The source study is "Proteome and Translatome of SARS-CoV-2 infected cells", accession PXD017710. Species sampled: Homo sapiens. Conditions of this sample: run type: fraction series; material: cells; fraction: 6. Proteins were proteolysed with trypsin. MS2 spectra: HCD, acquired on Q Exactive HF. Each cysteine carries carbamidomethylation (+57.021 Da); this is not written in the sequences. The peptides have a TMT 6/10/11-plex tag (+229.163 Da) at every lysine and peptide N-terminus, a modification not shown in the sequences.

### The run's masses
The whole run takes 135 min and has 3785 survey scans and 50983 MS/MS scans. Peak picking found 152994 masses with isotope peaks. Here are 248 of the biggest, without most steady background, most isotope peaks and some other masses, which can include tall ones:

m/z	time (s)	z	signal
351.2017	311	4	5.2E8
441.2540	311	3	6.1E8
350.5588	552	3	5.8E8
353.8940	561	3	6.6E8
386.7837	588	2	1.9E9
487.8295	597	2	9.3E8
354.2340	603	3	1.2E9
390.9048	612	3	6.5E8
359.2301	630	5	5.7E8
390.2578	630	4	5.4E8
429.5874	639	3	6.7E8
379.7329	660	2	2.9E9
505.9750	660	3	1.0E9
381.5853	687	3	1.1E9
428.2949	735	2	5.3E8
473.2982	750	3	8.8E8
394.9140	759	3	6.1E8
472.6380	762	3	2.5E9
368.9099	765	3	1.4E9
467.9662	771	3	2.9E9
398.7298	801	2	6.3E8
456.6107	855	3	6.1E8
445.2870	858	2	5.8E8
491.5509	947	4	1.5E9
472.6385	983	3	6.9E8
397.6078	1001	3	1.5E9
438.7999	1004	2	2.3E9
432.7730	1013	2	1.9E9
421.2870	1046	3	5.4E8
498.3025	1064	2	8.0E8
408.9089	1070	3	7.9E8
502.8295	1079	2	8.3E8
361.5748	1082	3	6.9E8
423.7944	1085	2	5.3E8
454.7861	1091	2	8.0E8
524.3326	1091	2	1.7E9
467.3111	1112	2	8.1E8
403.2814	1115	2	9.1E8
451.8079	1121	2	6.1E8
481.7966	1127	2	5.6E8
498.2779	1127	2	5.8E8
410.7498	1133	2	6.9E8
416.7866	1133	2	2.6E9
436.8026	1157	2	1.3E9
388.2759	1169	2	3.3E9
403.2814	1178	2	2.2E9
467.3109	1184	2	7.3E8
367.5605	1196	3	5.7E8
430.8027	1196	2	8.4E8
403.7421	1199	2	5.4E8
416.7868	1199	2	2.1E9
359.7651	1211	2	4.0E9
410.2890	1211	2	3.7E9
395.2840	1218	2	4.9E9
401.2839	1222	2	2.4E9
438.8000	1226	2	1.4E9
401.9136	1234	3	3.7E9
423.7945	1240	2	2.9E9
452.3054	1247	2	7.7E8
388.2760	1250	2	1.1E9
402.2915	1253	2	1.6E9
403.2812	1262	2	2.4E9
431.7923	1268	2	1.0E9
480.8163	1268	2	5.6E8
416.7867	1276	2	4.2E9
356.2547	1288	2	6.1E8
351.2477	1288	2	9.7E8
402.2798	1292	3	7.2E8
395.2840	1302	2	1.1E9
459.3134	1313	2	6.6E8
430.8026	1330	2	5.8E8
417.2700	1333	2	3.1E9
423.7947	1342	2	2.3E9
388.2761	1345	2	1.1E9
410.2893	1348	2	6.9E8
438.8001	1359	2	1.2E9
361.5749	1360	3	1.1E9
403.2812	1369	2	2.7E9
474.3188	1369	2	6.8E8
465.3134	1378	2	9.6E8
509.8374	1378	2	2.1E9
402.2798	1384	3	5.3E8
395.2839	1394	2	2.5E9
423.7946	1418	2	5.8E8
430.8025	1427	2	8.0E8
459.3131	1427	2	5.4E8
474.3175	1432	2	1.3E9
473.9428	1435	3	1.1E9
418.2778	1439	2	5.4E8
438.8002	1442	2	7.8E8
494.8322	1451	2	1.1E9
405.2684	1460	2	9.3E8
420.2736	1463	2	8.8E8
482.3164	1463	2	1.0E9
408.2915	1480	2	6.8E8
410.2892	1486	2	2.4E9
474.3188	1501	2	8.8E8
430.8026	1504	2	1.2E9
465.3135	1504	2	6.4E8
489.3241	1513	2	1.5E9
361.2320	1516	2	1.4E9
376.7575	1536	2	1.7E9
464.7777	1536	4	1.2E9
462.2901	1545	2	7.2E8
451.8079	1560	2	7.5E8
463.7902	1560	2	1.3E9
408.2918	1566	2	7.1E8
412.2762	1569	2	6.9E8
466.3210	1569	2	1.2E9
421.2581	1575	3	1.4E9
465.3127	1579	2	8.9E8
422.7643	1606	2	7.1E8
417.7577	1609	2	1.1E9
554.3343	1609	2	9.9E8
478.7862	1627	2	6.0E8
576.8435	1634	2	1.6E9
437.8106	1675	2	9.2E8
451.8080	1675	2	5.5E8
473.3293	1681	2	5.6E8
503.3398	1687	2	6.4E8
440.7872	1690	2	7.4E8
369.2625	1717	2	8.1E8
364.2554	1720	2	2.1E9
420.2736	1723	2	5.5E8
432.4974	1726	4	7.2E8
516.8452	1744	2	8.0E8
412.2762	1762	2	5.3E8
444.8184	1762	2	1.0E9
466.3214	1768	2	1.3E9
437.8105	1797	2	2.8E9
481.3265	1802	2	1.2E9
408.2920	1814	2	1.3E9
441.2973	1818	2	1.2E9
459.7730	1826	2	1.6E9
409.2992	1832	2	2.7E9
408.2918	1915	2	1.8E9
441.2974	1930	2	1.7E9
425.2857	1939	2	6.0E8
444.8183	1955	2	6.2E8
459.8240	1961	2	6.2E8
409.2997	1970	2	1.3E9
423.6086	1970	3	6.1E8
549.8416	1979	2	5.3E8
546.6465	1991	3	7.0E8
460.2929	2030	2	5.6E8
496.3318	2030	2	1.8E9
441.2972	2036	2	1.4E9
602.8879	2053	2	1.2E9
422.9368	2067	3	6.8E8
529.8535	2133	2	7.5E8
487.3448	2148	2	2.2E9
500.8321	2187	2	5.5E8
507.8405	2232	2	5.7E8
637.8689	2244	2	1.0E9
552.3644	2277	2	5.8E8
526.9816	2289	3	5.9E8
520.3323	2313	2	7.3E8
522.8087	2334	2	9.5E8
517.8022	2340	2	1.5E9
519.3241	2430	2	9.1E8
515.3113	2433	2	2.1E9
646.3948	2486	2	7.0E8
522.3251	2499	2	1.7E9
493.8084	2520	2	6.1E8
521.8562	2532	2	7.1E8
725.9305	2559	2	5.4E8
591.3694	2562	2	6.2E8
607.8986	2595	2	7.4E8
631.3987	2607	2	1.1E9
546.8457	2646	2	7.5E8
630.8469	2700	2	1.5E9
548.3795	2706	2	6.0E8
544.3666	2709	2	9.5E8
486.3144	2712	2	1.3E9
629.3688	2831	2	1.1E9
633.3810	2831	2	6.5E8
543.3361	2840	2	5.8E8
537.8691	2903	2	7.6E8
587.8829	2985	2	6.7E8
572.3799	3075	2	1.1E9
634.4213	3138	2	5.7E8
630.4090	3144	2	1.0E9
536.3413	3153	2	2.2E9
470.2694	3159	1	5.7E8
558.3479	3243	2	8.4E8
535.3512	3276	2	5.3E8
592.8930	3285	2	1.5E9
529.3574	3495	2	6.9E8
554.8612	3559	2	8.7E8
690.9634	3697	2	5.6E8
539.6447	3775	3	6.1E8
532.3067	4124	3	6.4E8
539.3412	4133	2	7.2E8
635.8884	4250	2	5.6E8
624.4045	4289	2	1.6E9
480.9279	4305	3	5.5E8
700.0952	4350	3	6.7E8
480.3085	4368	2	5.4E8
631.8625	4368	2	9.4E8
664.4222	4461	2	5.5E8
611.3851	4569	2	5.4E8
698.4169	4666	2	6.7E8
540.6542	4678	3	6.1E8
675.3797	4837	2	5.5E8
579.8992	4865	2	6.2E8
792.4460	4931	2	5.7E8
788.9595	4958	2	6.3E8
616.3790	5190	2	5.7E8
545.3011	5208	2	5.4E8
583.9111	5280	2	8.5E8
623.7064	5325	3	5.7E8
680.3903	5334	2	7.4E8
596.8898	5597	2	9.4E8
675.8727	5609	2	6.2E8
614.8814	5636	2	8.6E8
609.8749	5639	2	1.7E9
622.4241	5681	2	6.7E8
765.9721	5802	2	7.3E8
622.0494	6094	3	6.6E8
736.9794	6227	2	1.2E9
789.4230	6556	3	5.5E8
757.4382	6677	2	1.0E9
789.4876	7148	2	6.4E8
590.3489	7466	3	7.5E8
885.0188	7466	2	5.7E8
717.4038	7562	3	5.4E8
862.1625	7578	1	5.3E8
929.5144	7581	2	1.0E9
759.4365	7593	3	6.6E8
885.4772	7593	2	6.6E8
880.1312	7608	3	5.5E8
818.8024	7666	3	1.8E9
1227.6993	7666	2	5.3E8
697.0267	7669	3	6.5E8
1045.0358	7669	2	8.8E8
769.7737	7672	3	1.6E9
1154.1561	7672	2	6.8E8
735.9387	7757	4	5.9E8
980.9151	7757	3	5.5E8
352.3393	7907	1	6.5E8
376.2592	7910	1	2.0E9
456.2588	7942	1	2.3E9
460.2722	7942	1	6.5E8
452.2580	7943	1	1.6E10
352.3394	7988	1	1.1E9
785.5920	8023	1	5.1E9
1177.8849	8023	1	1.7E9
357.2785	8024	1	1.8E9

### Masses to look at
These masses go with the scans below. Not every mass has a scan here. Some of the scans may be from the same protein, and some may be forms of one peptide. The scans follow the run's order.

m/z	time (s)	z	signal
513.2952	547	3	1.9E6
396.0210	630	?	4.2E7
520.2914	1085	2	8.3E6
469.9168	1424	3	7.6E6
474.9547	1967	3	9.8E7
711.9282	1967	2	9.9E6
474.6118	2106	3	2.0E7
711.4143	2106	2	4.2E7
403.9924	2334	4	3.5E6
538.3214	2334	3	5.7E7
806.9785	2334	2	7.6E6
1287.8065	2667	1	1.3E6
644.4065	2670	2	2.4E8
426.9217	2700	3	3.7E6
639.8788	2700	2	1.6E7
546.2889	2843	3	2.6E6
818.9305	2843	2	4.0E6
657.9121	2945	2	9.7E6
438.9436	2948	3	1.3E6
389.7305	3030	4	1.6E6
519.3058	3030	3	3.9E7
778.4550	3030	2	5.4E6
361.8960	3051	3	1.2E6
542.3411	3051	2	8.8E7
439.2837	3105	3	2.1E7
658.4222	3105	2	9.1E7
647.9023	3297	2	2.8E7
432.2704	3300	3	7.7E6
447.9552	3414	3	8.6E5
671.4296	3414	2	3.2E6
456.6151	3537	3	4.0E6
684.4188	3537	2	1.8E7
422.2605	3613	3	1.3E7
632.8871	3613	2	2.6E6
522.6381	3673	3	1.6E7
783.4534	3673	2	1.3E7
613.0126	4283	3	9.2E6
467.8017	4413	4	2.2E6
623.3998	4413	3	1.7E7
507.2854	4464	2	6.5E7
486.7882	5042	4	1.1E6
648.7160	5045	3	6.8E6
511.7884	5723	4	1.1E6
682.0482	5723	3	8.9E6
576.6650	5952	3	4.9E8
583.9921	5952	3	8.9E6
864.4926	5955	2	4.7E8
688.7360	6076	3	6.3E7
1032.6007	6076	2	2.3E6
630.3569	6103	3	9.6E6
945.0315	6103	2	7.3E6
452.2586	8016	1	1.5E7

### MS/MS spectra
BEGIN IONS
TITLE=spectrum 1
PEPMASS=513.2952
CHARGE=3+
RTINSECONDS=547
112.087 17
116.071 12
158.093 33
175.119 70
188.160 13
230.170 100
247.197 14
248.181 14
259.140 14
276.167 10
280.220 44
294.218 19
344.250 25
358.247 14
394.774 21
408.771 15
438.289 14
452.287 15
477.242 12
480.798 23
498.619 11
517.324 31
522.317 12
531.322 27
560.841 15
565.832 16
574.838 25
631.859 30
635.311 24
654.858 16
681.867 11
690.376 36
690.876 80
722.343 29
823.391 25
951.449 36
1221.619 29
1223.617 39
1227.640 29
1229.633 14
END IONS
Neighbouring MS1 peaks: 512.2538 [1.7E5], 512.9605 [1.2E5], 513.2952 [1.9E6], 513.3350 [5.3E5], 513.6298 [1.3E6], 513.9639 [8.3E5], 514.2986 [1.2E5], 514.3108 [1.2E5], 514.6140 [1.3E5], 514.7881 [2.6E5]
Fragment annotation: imm. R-NH3 = 112.087; y1-NH3+ = 158.093; y1+ = 175.119; intact tag = 230.170; y2-NH3+ = 259.140; y2+ = 276.167; b1++ = 294.218; b2++ = 358.247; b3++ = 408.771; b4++ = 452.287; y4+ = 477.242; b5++ = 480.798; b6-H2O++ = 522.317; b6++ = 531.322; b7-H2O++ = 565.832; b7++ = 574.838; b8++ = 631.859; y6+ = 635.311; y7+ = 722.343; y8+ = 823.391; y9+ = 951.449
Suggested sequence: KQTSGTSNTR
Estimated probability: 99%

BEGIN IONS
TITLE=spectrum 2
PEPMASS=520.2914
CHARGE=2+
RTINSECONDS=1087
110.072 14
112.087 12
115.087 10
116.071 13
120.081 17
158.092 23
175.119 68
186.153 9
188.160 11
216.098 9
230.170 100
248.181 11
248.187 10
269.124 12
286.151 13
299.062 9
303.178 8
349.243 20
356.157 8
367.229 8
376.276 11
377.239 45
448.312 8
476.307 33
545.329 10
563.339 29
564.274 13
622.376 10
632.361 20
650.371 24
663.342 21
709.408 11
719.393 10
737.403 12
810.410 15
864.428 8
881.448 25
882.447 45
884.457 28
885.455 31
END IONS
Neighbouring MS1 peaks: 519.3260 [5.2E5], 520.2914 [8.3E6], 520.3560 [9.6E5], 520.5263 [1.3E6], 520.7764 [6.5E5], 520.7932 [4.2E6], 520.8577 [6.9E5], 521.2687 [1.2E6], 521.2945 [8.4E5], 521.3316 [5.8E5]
Fragment annotation: imm. R-NH3 = 112.087; imm. F = 120.081; y1-NH3+ = 158.092; y1+ = 175.119; int. SQ = 216.098; intact tag = 230.170; y2-NH3+ = 286.151; y2+ = 303.178; a1+ = 349.243; b1+ = 377.239; a2+ = 448.312; b2+ = 476.307; b3-H2O+ = 545.329; b3+ = 563.339; y5+ = 564.274; a4+ = 622.376; b4-H2O+ = 632.361; b4+ = 650.371; y6+ = 663.342; a5+ = 709.408; b5-H2O+ = 719.393; b5+ = 737.403
Suggested sequence: FVSSSQR
Estimated probability: 99%

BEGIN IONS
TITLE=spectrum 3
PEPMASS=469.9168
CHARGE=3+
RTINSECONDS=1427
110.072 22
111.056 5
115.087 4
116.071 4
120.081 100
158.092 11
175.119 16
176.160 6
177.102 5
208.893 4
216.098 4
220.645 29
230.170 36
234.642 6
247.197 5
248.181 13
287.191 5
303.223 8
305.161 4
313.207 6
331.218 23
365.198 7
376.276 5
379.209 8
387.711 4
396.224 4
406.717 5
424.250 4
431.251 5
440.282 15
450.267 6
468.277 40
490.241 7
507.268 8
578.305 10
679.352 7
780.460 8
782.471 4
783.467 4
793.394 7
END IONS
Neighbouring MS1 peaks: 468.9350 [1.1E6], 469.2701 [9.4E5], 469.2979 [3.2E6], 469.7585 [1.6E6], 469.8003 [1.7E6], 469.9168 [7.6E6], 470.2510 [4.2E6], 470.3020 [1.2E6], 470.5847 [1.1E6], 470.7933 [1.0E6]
Fragment annotation: imm. H = 110.072; imm. F = 120.081; y1-NH3+ = 158.092; y1+ = 175.119; int. NT = 216.098; intact tag = 230.170; b2++ = 234.642; a1+ = 303.223; y2-NH3+ = 305.161; b1+ = 331.218; b4++ = 365.198; y3+ = 379.209; b5-H2O++ = 406.717; a2+ = 440.282; b2-H2O+ = 450.267; b2+ = 468.277; y4-NH3+ = 490.241; y4+ = 507.268; y5+ = 578.305; y6+ = 679.352; y7+ = 793.394
Suggested sequence: THFNTAQGFR
Estimated probability: 99%

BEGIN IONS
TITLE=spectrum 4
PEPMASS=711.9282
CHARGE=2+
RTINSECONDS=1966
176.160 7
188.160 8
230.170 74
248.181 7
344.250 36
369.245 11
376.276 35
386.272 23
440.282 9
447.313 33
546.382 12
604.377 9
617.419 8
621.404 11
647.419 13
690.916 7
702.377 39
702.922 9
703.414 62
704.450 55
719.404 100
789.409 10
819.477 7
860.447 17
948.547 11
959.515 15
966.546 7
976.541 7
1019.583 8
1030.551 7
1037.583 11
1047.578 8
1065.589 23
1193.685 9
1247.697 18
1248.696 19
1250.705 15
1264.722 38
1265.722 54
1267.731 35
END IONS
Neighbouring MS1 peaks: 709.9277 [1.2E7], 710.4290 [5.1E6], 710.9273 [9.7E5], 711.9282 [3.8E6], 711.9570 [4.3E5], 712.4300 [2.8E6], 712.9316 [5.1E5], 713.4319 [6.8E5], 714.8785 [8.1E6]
Fragment annotation: intact tag = 230.170; y1+ = 376.276; b1+ = 386.272; b2-NH3+ = 440.282; y2+ = 447.313; y3+ = 546.382; b3+ = 604.377; y4+ = 617.419; b4-NH3+ = 702.377; prec-H2O++ = 702.922; prec-NH3++ = 703.414; y5+ = 704.450; b4+ = 719.404; b5-NH3+ = 789.409; y6+ = 819.477; b6-NH3+ = 860.447; a7+ = 948.547; b7-NH3+ = 959.515; y7+ = 966.546; b7+ = 976.541; a8+ = 1019.583; b8-NH3+ = 1030.551; y8+ = 1037.583; b8+ = 1047.578
Suggested sequence: RAFDSAVAK
Estimated probability: 99%

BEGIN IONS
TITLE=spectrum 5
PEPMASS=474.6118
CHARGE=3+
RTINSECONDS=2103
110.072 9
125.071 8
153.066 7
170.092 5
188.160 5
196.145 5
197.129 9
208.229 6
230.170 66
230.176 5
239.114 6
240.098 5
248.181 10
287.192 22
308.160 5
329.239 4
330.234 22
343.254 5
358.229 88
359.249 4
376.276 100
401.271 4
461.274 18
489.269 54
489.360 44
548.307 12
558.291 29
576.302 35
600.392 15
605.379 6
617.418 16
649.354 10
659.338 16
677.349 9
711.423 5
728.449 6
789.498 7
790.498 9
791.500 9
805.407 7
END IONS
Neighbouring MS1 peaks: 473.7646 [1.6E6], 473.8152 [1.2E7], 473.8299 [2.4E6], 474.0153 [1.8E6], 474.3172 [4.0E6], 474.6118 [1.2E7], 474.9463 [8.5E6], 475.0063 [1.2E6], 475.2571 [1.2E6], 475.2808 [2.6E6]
Fragment annotation: intact tag = 230.170; b1+ = 287.192; a2+ = 330.234; b2+ = 358.229; y1-NH3+ = 359.249; y1+ = 376.276; a3+ = 461.274; b3+ = 489.269; y2+ = 489.360; a4+ = 548.307; b4-H2O+ = 558.291; b4+ = 576.302; y3-NH3+ = 600.392; y3+ = 617.418; a5+ = 649.354; b5-H2O+ = 659.338; b5+ = 677.349; y4-NH3+ = 728.449; b6+ = 805.407
Suggested sequence: GAMSTQQIK
Estimated probability: 99%

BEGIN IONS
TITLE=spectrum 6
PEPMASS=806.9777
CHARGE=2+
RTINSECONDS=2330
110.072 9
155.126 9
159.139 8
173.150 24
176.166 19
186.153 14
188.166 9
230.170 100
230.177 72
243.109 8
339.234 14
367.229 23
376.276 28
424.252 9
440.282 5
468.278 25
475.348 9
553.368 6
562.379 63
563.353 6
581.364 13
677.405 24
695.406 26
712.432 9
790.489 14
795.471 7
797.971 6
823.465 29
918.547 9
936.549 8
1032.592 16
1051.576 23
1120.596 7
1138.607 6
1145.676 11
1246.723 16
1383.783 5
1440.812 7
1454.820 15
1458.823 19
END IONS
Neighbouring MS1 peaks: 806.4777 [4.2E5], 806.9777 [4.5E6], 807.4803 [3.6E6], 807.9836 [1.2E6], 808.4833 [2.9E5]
Fragment annotation: imm. H = 110.072; intact tag = 230.170; int. NQ = 243.109; a1+ = 339.234; b1+ = 367.229; y1+ = 376.276; a2+ = 440.282; b2+ = 468.278; y2+ = 475.348; a3+ = 553.368; y3+ = 562.379; b3-H2O+ = 563.353; b3+ = 581.364; y4+ = 677.405; b4+ = 695.406; y5+ = 790.489; a5+ = 795.471; prec-H2O++ = 797.971; b5+ = 823.465; y6+ = 918.547; b6+ = 936.549; y7+ = 1032.592; b7+ = 1051.576; b8-H2O+ = 1120.596; b8+ = 1138.607; y8+ = 1145.676; y9+ = 1246.723
Suggested sequence: HTLNQIDSVK
Estimated probability: 99%

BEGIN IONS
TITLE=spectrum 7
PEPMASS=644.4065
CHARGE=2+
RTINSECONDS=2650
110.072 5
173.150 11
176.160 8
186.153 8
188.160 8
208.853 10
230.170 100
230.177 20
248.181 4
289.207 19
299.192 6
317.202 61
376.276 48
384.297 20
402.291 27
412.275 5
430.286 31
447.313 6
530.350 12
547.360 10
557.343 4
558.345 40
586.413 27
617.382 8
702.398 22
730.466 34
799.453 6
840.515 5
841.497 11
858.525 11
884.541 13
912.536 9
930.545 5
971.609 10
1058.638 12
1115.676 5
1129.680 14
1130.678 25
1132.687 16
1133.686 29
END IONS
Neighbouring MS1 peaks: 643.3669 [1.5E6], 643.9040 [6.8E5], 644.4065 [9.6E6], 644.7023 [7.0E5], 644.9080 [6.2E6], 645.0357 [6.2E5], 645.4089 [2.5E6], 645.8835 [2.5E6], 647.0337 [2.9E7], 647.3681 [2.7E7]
Fragment annotation: intact tag = 230.170; a1+ = 289.207; b1+ = 317.202; y1+ = 376.276; a2+ = 402.291; b2-H2O+ = 412.275; b2+ = 430.286; a3+ = 530.350; b3+ = 558.345; y3+ = 586.413; b5+ = 702.398; y5+ = 730.466; b6+ = 799.453; y6-H2O+ = 840.515; y6-NH3+ = 841.497; y6+ = 858.525; a7+ = 884.541; b7+ = 912.536; y7+ = 971.609
Suggested sequence: SIQSGPLK
Estimated probability: 99%

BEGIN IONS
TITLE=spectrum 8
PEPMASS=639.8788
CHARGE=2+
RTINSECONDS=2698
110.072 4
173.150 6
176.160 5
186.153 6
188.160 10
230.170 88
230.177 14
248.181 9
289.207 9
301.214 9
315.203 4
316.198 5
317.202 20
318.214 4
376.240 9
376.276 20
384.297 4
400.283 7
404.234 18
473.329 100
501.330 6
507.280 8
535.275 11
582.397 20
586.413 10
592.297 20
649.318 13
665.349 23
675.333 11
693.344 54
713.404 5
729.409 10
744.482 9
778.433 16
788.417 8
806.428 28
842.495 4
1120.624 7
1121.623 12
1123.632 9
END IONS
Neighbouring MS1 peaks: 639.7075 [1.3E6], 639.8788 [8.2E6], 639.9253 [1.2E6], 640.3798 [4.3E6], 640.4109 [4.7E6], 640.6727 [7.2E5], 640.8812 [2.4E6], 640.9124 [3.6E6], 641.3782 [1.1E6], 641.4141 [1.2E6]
Fragment annotation: intact tag = 230.170; a1+ = 289.207; b1+ = 317.202; a2+ = 376.240; y1+ = 376.276; b2+ = 404.234; y2+ = 473.329; a3+ = 507.280; b3+ = 535.275; y3+ = 586.413; b4+ = 592.297; a5+ = 665.349; b5-H2O+ = 675.333; b5+ = 693.344; y5+ = 744.482; a6+ = 778.433; b6-H2O+ = 788.417; b6+ = 806.428
Suggested sequence: SSMGTLPK
Estimated probability: 99%

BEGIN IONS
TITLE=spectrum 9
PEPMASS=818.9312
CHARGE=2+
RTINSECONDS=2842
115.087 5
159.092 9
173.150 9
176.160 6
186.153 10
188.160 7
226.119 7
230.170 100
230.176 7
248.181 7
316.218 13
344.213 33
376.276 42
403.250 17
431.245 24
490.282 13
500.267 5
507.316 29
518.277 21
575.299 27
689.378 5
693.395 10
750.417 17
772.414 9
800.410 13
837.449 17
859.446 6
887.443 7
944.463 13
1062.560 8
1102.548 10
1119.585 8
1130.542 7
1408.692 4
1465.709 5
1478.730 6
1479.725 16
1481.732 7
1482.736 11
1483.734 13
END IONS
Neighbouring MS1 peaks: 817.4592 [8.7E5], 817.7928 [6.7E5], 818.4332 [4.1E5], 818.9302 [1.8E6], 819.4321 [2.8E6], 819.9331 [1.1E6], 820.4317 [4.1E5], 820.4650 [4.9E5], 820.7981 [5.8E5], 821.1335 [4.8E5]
Fragment annotation: imm. W = 159.092; int. PQ = 226.119; intact tag = 230.170; a1+ = 316.218; b1+ = 344.213; y1+ = 376.276; a2+ = 403.250; b2+ = 431.245; a3+ = 490.282; b3-H2O+ = 500.267; y2+ = 507.316; b3+ = 518.277; b4+ = 575.299; y3+ = 693.395; y4+ = 750.417; a6+ = 772.414; b6+ = 800.410; y5+ = 837.449; a7+ = 859.446; b7+ = 887.443; b8+ = 944.463; y7+ = 1062.560; y8-NH3+ = 1102.548; y8+ = 1119.585; b9+ = 1130.542
Suggested sequence: NSSGPQSGWMK
Estimated probability: 99%

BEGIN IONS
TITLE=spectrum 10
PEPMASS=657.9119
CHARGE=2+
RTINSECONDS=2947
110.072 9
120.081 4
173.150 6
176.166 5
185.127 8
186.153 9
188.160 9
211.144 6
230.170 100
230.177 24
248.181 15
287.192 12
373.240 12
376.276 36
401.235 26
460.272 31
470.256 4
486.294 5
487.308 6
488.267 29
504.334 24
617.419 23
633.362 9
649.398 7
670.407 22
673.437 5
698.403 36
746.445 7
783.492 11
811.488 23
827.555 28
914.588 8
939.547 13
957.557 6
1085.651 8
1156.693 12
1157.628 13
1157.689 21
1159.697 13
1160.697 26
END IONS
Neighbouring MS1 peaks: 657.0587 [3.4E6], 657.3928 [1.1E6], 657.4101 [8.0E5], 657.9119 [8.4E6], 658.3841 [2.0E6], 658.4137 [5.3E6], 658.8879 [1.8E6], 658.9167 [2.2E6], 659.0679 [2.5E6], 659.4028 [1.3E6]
Fragment annotation: int. PL = 211.144; intact tag = 230.170; b1+ = 287.192; a2+ = 373.240; y1+ = 376.276; b2+ = 401.235; a3+ = 460.272; b3-H2O+ = 470.256; y2-NH3+ = 487.308; b3+ = 488.267; y2+ = 504.334; y3+ = 617.419; prec-NH3++ = 649.398; a5+ = 670.407; b5+ = 698.403; a6+ = 783.492; b6+ = 811.488; y5+ = 827.555; y6+ = 914.588; b7+ = 939.547
Suggested sequence: GNSPLLQK
Estimated probability: 99%

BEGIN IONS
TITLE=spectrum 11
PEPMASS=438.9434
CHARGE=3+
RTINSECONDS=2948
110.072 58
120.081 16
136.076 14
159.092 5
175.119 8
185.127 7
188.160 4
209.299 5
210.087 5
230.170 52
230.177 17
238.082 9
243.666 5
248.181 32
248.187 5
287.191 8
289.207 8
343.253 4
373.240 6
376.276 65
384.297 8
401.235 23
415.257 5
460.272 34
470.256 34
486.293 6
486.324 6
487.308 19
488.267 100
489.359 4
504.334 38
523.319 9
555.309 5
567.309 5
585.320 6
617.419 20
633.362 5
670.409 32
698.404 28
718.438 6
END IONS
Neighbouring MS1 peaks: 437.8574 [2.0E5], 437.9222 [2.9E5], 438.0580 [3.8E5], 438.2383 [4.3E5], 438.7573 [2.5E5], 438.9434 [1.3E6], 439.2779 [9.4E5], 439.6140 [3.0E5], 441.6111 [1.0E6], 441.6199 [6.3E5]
The same neutral mass as scan 10, at another charge and at about the same time. Recurring here: scan 10's b1+, b2+, b3+, b5+, y1+, y2+ and y3+.
Fragment annotation: intact tag = 230.170; b1+ = 287.191; a2+ = 373.240; y1+ = 376.276; b2+ = 401.235; a3+ = 460.272; b3-H2O+ = 470.256; y2-H2O+ = 486.324; y2-NH3+ = 487.308; b3+ = 488.267; y2+ = 504.334; b4-H2O+ = 567.309; b4+ = 585.320; y3+ = 617.419; a5+ = 670.409; b5+ = 698.404
Suggested sequence: GNSPLLQK
Estimated probability: 99%

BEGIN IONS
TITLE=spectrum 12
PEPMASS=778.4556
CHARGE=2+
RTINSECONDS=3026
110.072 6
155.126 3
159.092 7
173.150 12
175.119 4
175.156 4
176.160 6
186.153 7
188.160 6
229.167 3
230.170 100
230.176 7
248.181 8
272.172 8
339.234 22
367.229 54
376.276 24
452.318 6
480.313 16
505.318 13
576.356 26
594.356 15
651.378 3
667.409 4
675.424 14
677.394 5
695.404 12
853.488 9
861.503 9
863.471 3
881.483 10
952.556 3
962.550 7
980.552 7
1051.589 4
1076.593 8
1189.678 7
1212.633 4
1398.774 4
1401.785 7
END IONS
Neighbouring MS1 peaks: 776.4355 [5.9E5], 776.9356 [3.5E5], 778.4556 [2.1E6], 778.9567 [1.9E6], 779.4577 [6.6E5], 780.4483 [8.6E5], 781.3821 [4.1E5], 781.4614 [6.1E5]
Fragment annotation: imm. H = 110.072; imm. W = 159.092; intact tag = 230.170; a1+ = 339.234; b1+ = 367.229; y1+ = 376.276; a2+ = 452.318; b2+ = 480.313; y2+ = 505.318; y3+ = 576.356; b3+ = 594.356; a4+ = 667.409; y4+ = 675.424; b4-H2O+ = 677.394; b4+ = 695.404; a5+ = 853.488; y5+ = 861.503; b5-H2O+ = 863.471; b5+ = 881.483; a6+ = 952.556; y6+ = 962.550; b6+ = 980.552; b7+ = 1051.589; y7+ = 1076.593; y8+ = 1189.678
Suggested sequence: HINTWVAEK
Estimated probability: 99%

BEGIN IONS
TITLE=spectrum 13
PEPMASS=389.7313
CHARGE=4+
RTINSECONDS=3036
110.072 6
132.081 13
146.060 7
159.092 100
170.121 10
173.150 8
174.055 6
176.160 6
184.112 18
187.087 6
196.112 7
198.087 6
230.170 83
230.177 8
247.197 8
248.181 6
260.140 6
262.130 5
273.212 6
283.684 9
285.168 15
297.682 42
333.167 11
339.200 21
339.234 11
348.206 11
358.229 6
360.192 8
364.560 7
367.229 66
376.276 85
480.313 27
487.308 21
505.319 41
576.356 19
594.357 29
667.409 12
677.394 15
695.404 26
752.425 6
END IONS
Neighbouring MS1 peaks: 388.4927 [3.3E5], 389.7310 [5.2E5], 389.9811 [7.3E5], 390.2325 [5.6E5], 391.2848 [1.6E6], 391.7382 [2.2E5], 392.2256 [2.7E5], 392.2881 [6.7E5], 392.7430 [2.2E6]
Same neutral mass as scan 12, in a different charge state and at about the same time. Shared peaks include scan 12's b1+, b2+, b3+, b4+, y1+, y2+ and y3+.
Fragment annotation: imm. H = 110.072; imm. W = 159.092; intact tag = 230.170; b3++ = 297.682; b4-H2O++ = 339.200; a1+ = 339.234; b4++ = 348.206; b1+ = 367.229; y1+ = 376.276; b2+ = 480.313; y2-H2O+ = 487.308; y2+ = 505.319; y3+ = 576.356; b3+ = 594.357; a4+ = 667.409; b4-H2O+ = 677.394; b4+ = 695.404
Suggested sequence: HINTWVAEK
Estimated probability: 99%

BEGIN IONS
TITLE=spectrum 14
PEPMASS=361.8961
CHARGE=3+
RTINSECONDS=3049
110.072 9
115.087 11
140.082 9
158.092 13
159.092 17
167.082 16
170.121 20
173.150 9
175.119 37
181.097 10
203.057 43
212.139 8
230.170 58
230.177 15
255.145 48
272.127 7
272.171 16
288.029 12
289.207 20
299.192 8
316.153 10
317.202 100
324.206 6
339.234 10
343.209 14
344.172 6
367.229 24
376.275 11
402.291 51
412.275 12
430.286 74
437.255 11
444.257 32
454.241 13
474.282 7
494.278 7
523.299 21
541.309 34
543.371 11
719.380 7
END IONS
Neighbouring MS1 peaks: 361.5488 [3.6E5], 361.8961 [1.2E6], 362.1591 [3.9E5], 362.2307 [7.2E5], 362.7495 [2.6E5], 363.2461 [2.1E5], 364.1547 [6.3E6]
Fragment annotation: y1-NH3+ = 158.092; y1+ = 175.119; intact tag = 230.170; y2-NH3+ = 255.145; y2+ = 272.171; a1+ = 289.207; b1+ = 317.202; y3+ = 343.209; a2+ = 402.291; b2-H2O+ = 412.275; b2+ = 430.286; y4+ = 444.257; y5-H2O+ = 523.299; y5+ = 541.309; b3+ = 543.371
Suggested sequence: SILPTAPR
Estimated probability: 99%

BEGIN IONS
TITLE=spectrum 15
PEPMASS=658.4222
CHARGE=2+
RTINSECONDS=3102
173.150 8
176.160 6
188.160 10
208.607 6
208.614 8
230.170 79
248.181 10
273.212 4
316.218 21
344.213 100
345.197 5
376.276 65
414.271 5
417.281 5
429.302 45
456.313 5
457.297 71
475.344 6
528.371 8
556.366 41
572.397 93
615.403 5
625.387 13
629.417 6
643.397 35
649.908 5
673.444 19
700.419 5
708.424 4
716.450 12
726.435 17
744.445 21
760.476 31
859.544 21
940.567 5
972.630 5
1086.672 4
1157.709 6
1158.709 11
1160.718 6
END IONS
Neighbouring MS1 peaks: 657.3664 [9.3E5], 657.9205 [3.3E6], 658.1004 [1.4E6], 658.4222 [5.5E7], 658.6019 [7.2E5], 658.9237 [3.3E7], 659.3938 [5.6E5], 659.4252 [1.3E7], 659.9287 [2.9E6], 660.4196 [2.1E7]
Fragment annotation: intact tag = 230.170; a1+ = 316.218; b1+ = 344.213; y1+ = 376.276; a2+ = 429.302; b2+ = 457.297; y2+ = 475.344; a3+ = 528.371; b3+ = 556.366; y3+ = 572.397; a4+ = 615.403; b4-H2O+ = 625.387; b4+ = 643.397; prec-NH3++ = 649.908; y4+ = 673.444; a5+ = 716.450; b5-H2O+ = 726.435; b5+ = 744.445; y5+ = 760.476; y6+ = 859.544; b7+ = 940.567; y7+ = 972.630
Suggested sequence: NIVSTPVK
Estimated probability: 99%

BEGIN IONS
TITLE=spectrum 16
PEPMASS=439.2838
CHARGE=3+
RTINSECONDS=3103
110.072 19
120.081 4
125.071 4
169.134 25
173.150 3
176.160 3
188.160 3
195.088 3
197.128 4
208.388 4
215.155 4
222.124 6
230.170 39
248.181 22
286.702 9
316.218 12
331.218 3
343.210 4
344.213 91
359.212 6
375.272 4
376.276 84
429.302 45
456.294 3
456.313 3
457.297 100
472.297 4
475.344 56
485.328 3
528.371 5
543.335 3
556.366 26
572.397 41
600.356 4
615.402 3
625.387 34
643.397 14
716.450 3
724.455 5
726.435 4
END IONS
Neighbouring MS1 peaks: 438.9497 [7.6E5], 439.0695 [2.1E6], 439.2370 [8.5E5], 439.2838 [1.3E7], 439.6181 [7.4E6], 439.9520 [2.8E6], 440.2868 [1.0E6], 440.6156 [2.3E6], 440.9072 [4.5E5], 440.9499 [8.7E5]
The same neutral mass as scan 15, at another charge and at about the same time. The peaks in common include scan 15's b1+, b2+, b3+, b4+, y1+, y2+ and y3+.
Fragment annotation: int. PV-CO = 169.134; int. PV = 197.128; intact tag = 230.170; y3++ = 286.702; a1+ = 316.218; b1+ = 344.213; y1+ = 376.276; a2+ = 429.302; b2+ = 457.297; y2+ = 475.344; a3+ = 528.371; b3+ = 556.366; y3+ = 572.397; a4+ = 615.402; b4-H2O+ = 625.387; b4+ = 643.397; b5-H2O+ = 726.435
Suggested sequence: NIVSTPVK
Estimated probability: 99%

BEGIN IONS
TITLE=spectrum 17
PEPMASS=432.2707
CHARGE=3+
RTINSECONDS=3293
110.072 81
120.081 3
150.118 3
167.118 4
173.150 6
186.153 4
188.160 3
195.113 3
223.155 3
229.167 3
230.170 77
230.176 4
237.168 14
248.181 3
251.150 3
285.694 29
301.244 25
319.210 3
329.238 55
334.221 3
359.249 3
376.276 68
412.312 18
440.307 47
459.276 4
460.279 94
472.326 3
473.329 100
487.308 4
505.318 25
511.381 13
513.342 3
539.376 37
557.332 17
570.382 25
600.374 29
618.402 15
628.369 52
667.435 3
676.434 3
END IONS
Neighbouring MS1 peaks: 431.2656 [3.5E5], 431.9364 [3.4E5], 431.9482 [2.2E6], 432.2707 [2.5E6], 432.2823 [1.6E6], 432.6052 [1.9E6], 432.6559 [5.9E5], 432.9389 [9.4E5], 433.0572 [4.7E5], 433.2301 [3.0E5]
Fragment annotation: int. PP-CO = 167.118; int. PP = 195.113; intact tag = 230.170; y2++ = 237.168; y3++ = 285.694; a1+ = 301.244; b1+ = 329.238; y4++ = 334.221; y1-NH3+ = 359.249; y1+ = 376.276; b2+ = 460.279; y2+ = 473.329; b3+ = 557.332; y3+ = 570.382; a4+ = 600.374; b4+ = 628.369; y4+ = 667.435
Suggested sequence: VMPAPPPK
Estimated probability: 99%

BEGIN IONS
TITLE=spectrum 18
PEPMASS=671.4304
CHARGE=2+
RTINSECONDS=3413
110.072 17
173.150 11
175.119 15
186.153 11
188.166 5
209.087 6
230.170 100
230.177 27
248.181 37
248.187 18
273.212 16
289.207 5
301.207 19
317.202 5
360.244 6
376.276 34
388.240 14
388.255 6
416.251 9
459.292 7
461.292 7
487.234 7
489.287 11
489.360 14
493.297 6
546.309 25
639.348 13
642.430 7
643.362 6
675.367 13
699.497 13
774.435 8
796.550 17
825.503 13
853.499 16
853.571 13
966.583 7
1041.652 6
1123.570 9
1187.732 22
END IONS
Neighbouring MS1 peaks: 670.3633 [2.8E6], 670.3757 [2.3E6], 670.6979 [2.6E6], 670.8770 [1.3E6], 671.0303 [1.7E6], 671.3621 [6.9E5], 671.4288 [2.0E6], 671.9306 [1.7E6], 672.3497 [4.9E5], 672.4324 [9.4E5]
Fragment annotation: intact tag = 230.170; a1+ = 273.212; b1+ = 301.207; a2+ = 360.244; y1+ = 376.276; b2+ = 388.240; a3+ = 461.292; b3+ = 489.287; y2+ = 489.360; b4+ = 546.309; b5+ = 643.362; y4+ = 699.497; y5+ = 796.550; a7+ = 825.503; b7+ = 853.499; y6+ = 853.571; b8+ = 966.583; y8+ = 1041.652
Suggested sequence: ASTGPPLIK
Estimated probability: 99%

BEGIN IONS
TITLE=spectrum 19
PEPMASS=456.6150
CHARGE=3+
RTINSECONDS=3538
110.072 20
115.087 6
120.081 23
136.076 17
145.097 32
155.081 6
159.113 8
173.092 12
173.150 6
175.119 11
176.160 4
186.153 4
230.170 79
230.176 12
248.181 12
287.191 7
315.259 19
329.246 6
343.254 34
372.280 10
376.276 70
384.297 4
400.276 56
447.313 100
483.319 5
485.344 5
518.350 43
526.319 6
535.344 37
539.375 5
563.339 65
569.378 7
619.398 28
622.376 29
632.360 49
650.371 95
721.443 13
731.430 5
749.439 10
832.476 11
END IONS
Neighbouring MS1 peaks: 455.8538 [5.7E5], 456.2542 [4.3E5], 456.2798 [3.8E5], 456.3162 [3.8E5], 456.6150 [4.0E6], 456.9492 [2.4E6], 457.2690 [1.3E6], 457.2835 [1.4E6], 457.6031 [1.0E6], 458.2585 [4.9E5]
Fragment annotation: imm. Y = 136.076; int. TA-CO = 145.097; int. TA-H2O = 155.081; int. TA = 173.092; intact tag = 230.170; a1+ = 315.259; b1+ = 343.254; a2+ = 372.280; y1+ = 376.276; b2+ = 400.276; y2+ = 447.313; y3+ = 518.350; a3+ = 535.344; b3+ = 563.339; y4+ = 619.398; a4+ = 622.376; b4-H2O+ = 632.360; b4+ = 650.371; a5+ = 721.443; b5-H2O+ = 731.430; b5+ = 749.439; b6-H2O+ = 832.476
Suggested sequence: LGYSVTAAK
Estimated probability: 99%

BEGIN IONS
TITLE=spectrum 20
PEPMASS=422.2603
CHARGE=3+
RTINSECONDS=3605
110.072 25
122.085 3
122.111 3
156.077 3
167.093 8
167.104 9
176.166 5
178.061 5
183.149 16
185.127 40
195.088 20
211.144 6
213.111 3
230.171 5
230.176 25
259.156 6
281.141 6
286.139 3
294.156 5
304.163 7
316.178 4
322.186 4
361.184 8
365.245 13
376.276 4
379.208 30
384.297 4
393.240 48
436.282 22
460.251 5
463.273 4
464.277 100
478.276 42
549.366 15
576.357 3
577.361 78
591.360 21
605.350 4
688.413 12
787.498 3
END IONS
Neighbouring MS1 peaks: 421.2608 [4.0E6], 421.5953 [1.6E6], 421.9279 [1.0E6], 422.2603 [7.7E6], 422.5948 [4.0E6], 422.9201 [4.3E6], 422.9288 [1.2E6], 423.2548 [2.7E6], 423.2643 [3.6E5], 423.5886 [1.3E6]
Fragment annotation: imm. H = 110.072; int. LP-CO = 183.149; int. LP = 211.144; intact tag = 230.171; y2+ = 322.186; y3+ = 379.208; y7++ = 393.240; y4+ = 478.276; a3+ = 549.366; b3+ = 577.361; y5+ = 591.360; y6+ = 688.413; b5+ = 787.498
Suggested sequence: HLPPLVGRF
Estimated probability: 90%

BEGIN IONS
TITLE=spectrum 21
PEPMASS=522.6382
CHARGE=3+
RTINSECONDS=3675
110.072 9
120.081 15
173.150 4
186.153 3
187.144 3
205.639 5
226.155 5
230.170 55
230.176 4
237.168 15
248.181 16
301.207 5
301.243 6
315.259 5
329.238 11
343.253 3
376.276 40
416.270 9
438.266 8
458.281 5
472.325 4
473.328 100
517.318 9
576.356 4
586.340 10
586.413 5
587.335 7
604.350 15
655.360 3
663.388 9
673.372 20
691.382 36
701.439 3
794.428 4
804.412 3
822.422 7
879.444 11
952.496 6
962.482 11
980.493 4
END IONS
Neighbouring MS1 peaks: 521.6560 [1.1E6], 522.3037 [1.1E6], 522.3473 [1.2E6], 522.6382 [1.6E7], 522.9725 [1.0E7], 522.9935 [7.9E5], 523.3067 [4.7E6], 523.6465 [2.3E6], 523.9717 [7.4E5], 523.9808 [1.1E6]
Compared with scan 8, this peptide measures about 287.15 Da heavier. Shared peaks include scan 8's y1+, y2+ and y3+. Shifted by that mass: scan 8's b1+ to 604.350 (b4+ here), b2+ to 691.382 (b5+ here), b3+ to 822.422 (b6+ here), b4+ to 879.444 (b7+ here), b5+ to 980.493 (b8+ here).
Fragment annotation: intact tag = 230.170; y2++ = 237.168; a1+ = 301.243; b1+ = 329.238; y1+ = 376.276; b2+ = 416.270; y6++ = 438.266; y2+ = 473.328; b3+ = 517.318; a4+ = 576.356; b4-H2O+ = 586.340; y3+ = 586.413; b4+ = 604.350; a5+ = 663.388; b5-H2O+ = 673.372; b5+ = 691.382; a6+ = 794.428; b6-H2O+ = 804.412; b6+ = 822.422; b7+ = 879.444; a8+ = 952.496; b8-H2O+ = 962.482; b8+ = 980.493
Suggested sequence: VSTSSMGTLPK
Estimated probability: 99%

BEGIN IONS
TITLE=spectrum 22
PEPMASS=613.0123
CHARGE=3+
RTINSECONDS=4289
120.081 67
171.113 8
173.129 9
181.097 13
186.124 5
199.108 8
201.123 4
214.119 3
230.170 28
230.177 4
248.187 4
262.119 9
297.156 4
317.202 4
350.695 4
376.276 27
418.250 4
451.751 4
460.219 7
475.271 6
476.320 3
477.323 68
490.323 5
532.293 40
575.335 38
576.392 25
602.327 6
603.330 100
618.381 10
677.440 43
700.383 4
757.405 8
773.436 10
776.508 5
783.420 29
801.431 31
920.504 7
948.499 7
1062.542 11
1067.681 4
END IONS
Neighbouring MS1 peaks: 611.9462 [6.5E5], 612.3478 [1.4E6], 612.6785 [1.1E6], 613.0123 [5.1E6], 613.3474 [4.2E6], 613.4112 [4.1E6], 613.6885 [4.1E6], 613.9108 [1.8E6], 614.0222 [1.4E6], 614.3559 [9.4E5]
Fragment annotation: nothing assigned
Suggested sequence: none found
Seems to contain ions of: STGGAPTFNVTVTK [z=3] - y1+ = 376.276; b2+ = 418.250; b3+ = 475.271; y2+ = 477.323; b4+ = 532.293; y3+ = 576.392; b5+ = 603.330; y4+ = 677.440; b6+ = 700.383; y5+ = 776.508; b7+ = 801.431; b8+ = 948.499; b9+ = 1062.542

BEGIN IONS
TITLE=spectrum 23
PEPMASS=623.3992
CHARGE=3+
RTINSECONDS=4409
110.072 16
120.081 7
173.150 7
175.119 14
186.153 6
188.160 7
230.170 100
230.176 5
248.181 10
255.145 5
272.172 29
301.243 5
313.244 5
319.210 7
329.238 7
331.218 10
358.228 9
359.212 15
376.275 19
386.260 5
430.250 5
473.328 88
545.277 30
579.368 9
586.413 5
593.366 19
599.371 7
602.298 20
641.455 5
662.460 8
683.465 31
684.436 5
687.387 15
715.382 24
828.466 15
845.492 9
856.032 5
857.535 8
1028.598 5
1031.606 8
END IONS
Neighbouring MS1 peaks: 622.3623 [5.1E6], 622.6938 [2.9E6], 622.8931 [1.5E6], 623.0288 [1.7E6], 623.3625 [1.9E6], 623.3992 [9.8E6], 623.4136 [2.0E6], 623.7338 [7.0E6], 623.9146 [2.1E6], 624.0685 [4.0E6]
Fragment annotation: intact tag = 230.170; a1+ = 331.218; b1+ = 359.212; y1+ = 376.275; b2+ = 430.250; y2+ = 473.328; b3+ = 545.277; y3+ = 586.413; b7++ = 593.366; b4+ = 602.298; int. GILK = 641.455; y8++ = 662.460; y4+ = 683.465; a5+ = 687.387; b5+ = 715.382; b6+ = 828.466
Suggested sequence: EADGILKPLPK
Estimated probability: 99%

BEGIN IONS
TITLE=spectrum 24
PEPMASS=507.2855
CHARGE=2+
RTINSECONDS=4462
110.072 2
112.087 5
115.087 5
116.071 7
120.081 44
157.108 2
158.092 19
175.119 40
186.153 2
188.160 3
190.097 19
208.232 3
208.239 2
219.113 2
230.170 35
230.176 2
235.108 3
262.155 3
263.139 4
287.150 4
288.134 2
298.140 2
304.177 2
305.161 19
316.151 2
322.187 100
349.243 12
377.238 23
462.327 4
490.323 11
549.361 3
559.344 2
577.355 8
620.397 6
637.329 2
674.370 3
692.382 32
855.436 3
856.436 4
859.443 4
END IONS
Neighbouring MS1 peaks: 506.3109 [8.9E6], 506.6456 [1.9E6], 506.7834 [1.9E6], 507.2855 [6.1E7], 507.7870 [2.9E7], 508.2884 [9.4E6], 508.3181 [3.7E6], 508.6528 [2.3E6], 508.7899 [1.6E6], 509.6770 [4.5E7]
Fragment annotation: nothing assigned
Suggested sequence: no reliable match

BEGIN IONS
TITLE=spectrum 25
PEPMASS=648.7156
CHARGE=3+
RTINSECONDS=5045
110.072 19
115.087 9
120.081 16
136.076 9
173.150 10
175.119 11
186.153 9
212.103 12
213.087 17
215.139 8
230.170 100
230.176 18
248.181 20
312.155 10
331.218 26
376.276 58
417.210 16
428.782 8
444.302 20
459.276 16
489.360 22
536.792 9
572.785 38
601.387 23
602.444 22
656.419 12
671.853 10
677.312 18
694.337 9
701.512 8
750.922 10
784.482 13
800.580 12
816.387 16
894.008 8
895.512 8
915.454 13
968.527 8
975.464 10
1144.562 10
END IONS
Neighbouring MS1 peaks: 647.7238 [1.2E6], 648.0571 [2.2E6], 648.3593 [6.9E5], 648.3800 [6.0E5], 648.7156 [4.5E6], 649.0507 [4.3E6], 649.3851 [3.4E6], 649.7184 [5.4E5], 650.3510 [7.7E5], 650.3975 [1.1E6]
Fragment annotation: intact tag = 230.170; int. VPD = 312.155; y1+ = 376.276; b5++ = 417.210; y2+ = 489.360; b8++ = 572.785; y3+ = 602.444; b10++ = 671.853; b4+ = 677.312; y4+ = 701.512; y5+ = 800.580; b5-NH3+ = 816.387; b6-NH3+ = 915.454; b8+ = 1144.562
Suggested sequence: MNSDRVPDVVLIK
Estimated probability: 99%

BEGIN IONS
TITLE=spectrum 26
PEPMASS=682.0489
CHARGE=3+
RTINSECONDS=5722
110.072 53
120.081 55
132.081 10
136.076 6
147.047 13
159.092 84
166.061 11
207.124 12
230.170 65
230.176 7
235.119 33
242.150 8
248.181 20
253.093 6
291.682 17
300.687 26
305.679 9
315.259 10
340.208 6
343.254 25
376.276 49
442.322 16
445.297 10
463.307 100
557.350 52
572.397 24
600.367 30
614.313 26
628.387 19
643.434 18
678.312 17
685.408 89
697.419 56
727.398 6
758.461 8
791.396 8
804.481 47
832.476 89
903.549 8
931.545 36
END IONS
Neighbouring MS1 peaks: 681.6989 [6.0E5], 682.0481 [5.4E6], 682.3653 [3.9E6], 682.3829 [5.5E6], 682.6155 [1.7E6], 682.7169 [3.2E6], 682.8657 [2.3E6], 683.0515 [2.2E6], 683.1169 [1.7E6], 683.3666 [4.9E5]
Fragment annotation: imm. H = 110.072; imm. F = 120.081; imm. W = 159.092; int. PH-CO = 207.124; intact tag = 230.170; int. PH = 235.119; y3-H2O++ = 291.682; y3++ = 300.687; a1+ = 315.259; y4-H2O++ = 340.208; b1+ = 343.254; y1+ = 376.276; b2+ = 442.322; y2-H2O+ = 445.297; y2+ = 463.307; b3+ = 557.350; y3+ = 600.367; b4+ = 628.387; b5+ = 685.408; y4+ = 697.419; a6+ = 804.481; b6+ = 832.476; a7+ = 903.549; b7+ = 931.545
Suggested sequence: LVDAGFVWTEPHSK
Estimated probability: 99%

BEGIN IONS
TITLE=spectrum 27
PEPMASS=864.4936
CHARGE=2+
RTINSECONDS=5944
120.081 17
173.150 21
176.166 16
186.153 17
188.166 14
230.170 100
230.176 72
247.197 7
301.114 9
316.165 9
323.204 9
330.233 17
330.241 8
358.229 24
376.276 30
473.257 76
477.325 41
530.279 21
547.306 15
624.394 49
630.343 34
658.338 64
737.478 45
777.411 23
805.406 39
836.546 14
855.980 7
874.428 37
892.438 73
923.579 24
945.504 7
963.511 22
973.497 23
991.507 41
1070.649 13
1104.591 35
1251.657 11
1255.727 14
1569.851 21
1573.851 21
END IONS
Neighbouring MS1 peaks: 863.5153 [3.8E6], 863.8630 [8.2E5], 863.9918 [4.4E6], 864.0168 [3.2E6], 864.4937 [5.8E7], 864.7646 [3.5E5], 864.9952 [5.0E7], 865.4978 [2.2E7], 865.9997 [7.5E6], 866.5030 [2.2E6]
Fragment annotation: imm. F = 120.081; intact tag = 230.170; int. DGQ = 301.114; a1+ = 330.233; b1+ = 358.229; y1+ = 376.276; b2+ = 473.257; y2+ = 477.325; b3+ = 530.279; y3+ = 624.394; a4+ = 630.343; b4+ = 658.338; y4+ = 737.478; a5+ = 777.411; b5+ = 805.406; y5+ = 836.546; prec-NH3++ = 855.980; b6-H2O+ = 874.428; b6+ = 892.438; y6+ = 923.579; a7+ = 963.511; b7-H2O+ = 973.497; b7+ = 991.507; y7+ = 1070.649; b8+ = 1104.591; b9+ = 1251.657; y9+ = 1255.727
Suggested sequence: QDGQFSVLFTK
Estimated probability: 99%

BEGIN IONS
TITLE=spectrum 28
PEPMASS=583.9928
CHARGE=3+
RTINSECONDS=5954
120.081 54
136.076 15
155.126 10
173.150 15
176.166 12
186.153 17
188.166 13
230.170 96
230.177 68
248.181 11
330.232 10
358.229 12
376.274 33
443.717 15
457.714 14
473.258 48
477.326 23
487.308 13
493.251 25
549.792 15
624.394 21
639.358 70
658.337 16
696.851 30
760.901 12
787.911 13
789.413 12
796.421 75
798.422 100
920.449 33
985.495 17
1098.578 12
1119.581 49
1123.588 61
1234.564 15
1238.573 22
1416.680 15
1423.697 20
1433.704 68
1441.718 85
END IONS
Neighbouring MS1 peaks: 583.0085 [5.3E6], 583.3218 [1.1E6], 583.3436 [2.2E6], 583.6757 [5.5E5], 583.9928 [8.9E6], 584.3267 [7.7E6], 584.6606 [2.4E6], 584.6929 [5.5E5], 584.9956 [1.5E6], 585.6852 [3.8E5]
Fragment annotation: nothing assigned
Suggested sequence: none found

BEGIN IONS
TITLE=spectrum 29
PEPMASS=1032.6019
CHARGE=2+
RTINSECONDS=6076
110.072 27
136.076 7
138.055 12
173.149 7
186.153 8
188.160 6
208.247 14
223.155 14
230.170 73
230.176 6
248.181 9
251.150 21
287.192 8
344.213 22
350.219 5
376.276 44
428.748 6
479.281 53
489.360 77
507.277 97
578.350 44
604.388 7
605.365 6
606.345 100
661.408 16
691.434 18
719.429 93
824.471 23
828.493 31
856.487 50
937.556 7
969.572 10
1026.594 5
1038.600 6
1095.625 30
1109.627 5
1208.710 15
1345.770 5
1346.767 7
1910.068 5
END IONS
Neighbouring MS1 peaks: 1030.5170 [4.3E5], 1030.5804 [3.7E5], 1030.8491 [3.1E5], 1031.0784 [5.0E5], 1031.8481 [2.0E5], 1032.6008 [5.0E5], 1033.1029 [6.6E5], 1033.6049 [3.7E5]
Fragment annotation: imm. H = 110.072; imm. Y = 136.076; int. LH-CO = 223.155; intact tag = 230.170; int. LH = 251.150; b1+ = 287.192; b2+ = 344.213; int. VLH = 350.219; y1+ = 376.276; a3+ = 479.281; y2+ = 489.360; b3+ = 507.277; a4+ = 578.350; y3+ = 604.388; b4+ = 606.345; y4+ = 661.408; a5+ = 691.434; b5+ = 719.429; y5+ = 824.471; a6+ = 828.493; b6+ = 856.487; y6+ = 937.556; b7+ = 969.572; b8+ = 1026.594; y7+ = 1038.600; y8+ = 1095.625; b9-H2O+ = 1109.627; y9+ = 1208.710; y10+ = 1345.770; y10+ M+1 = 1346.767
Suggested sequence: GGYVLHIGTIYGDLK
Estimated probability: 99%

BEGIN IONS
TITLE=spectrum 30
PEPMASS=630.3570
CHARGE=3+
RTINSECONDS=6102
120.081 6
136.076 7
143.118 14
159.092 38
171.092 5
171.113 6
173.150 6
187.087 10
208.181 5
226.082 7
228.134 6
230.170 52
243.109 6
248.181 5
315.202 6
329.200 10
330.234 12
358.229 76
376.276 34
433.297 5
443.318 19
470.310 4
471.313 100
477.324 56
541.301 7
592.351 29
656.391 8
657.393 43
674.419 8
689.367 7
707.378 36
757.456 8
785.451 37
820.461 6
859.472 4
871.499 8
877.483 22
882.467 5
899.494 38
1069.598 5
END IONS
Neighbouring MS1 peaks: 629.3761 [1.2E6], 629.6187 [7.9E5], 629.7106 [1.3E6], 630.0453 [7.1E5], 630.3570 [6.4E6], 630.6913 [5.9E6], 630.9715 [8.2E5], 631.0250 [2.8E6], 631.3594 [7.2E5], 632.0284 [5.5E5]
Fragment annotation: int. LG-CO = 143.118; imm. W = 159.092; int. LG = 171.113; int. NL = 228.134; intact tag = 230.170; int. QN = 243.109; a1+ = 330.234; b1+ = 358.229; y1+ = 376.276; a2+ = 443.318; b2+ = 471.313; y2+ = 477.324; y3+ = 592.351; b3+ = 657.393; y4-H2O+ = 689.367; y4+ = 707.378; a4+ = 757.456; b4+ = 785.451; y5+ = 820.461; y6-H2O+ = 859.472; a5+ = 871.499; y6+ = 877.483; b5-NH3+ = 882.467; b5+ = 899.494; b7+ = 1069.598
Suggested sequence: QIWQNLGLDDTK
Estimated probability: 99%

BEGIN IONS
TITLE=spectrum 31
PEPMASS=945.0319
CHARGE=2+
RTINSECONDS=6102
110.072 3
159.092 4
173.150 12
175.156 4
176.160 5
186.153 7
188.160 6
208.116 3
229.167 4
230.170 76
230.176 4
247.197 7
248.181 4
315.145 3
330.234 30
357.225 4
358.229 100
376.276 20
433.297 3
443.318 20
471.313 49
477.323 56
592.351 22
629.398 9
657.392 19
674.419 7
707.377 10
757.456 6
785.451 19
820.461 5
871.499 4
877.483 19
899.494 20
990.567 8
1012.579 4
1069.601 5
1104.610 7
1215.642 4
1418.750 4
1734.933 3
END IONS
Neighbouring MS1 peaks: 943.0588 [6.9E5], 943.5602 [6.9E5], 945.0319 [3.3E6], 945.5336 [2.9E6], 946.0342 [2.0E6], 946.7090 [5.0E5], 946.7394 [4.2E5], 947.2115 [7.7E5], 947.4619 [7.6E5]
The same neutral mass as scan 30, at another charge and at about the same time. The peaks in common include scan 30's b5+, b7+, y1+, y2+, y3+, y4+, y5+ and y6+.
Fragment annotation: imm. W = 159.092; intact tag = 230.170; int. WQ = 315.145; a1+ = 330.234; b1+ = 358.229; y1+ = 376.276; a2+ = 443.318; b2+ = 471.313; y2+ = 477.323; y3+ = 592.351; a3+ = 629.398; b3+ = 657.392; y4+ = 707.377; a4+ = 757.456; b4+ = 785.451; y5+ = 820.461; a5+ = 871.499; y6+ = 877.483; b5+ = 899.494; y7+ = 990.567; b6+ = 1012.579; b7+ = 1069.601; y8+ = 1104.610; y9-NH3+ = 1215.642; y10+ = 1418.750
Suggested sequence: QIWQNLGLDDTK
Estimated probability: 99%

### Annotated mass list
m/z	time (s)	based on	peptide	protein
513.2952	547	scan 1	KQTSGTSNTR	SCAF11
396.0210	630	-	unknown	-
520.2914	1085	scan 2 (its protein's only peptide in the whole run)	FVSSSQR	FOXRED1 (rests on one peptide)
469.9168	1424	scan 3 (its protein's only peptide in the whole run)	THFNTAQGFR	OAS1 (rests on one peptide)
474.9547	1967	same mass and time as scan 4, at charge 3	RAFDSAVAK	IMMT
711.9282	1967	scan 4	RAFDSAVAK	IMMT
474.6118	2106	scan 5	GAMSTQQIK	AARS1
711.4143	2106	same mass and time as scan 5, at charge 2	GAMSTQQIK	AARS1
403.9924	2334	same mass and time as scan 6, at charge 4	HTLNQIDSVK	AHSG of Bos taurus, a contaminant
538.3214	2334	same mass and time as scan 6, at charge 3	HTLNQIDSVK	AHSG of Bos taurus, a contaminant
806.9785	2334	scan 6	HTLNQIDSVK	AHSG of Bos taurus, a contaminant
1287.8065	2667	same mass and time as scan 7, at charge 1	SIQSGPLK	IMMT
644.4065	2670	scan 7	SIQSGPLK	IMMT
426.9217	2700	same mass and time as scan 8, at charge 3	SSMGTLPK	HMGCL
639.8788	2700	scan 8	SSMGTLPK	HMGCL
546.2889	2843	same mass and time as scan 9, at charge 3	NSSGPQSGWMK	SCAF11
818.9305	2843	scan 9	NSSGPQSGWMK	SCAF11
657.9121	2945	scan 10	GNSPLLQK	ASCC2
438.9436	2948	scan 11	GNSPLLQK	ASCC2
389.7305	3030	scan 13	HINTWVAEK	SERPINB6
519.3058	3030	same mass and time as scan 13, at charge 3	HINTWVAEK	SERPINB6
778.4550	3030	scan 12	HINTWVAEK	SERPINB6
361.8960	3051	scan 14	SILPTAPR	EIF4B
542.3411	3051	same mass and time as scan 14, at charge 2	SILPTAPR	EIF4B
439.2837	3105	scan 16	NIVSTPVK	HMGCL
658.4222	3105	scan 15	NIVSTPVK	HMGCL
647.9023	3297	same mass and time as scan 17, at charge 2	VMPAPPPK	EIF4B
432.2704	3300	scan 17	VMPAPPPK	EIF4B
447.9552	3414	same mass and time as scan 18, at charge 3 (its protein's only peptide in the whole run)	ASTGPPLIK	PLEKHA2 (rests on one peptide)
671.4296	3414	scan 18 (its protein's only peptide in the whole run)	ASTGPPLIK	PLEKHA2 (rests on one peptide)
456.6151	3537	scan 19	LGYSVTAAK	SFXN3
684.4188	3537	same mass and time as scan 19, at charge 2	LGYSVTAAK	SFXN3
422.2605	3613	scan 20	HLPPLVGRF	SFXN3
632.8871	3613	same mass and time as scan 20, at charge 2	HLPPLVGRF	SFXN3
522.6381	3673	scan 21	VSTSSMGTLPK	HMGCL
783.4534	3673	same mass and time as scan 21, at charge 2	VSTSSMGTLPK	HMGCL
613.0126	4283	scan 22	unknown	-
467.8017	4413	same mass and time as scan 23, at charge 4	EADGILKPLPK	AARS1
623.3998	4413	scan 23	EADGILKPLPK	AARS1
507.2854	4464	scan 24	unknown	-
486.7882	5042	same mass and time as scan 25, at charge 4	MNSDRVPDVVLIK	NMD3
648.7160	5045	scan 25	MNSDRVPDVVLIK	NMD3
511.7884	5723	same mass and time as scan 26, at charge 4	LVDAGFVWTEPHSK	NMD3
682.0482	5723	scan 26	LVDAGFVWTEPHSK	NMD3
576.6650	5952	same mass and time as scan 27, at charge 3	QDGQFSVLFTK	AHSG of Bos taurus, a contaminant
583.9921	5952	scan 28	unknown	-
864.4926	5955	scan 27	QDGQFSVLFTK	AHSG of Bos taurus, a contaminant
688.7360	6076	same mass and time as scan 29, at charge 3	GGYVLHIGTIYGDLK	AARS1
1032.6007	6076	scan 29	GGYVLHIGTIYGDLK	AARS1
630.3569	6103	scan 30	QIWQNLGLDDTK	AARS1
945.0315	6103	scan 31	QIWQNLGLDDTK	AARS1
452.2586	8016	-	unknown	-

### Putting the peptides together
- Scans 1 and 9: 2 peptides of Protein SCAF11 (SCAF11, Q99590). These scans cover residues 299-308 and 1168-1178 of its 1463 residues.
- Scans 4 and 7: 2 peptides of MICOS complex subunit MIC60 (IMMT, Q16891). These scans cover residues 103-110 and 443-451 of its 758 residues.
- Scans 5, 23, 29, 30 and 31: 4 peptides of Alanine--tRNA ligase, cytoplasmic (AARS1, P49588). These scans cover residues 154-165, 225-235, 570-584 and 642-650 of its 968 residues.
- Scans 6 and 27: 2 peptides of Alpha-2-HS-glycoprotein (AHSG, P12763, Bos taurus), a common contaminant. These scans cover residues 58-67 and 121-131 of its 359 residues.
- Scans 8, 15, 16 and 21: 3 peptides of Hydroxymethylglutaryl-CoA lyase, mitochondrial (HMGCL, P35914). These scans cover residues 21-31 and 49-56 of its 325 residues.
- Scans 14 and 17: 2 peptides of Eukaryotic translation initiation factor 4B (EIF4B, P23588). These scans cover residues 71-78 and 473-480 of its 611 residues.
- Scans 19 and 20: 2 peptides of Sideroflexin-3 (SFXN3, Q9BWM7). These scans cover residues 170-178 and 214-222 of its 321 residues.
- Scans 25 and 26: 2 peptides of 60S ribosomal export protein NMD3 (NMD3, Q96D46). These scans cover residues 95-108 and 393-405 of its 503 residues.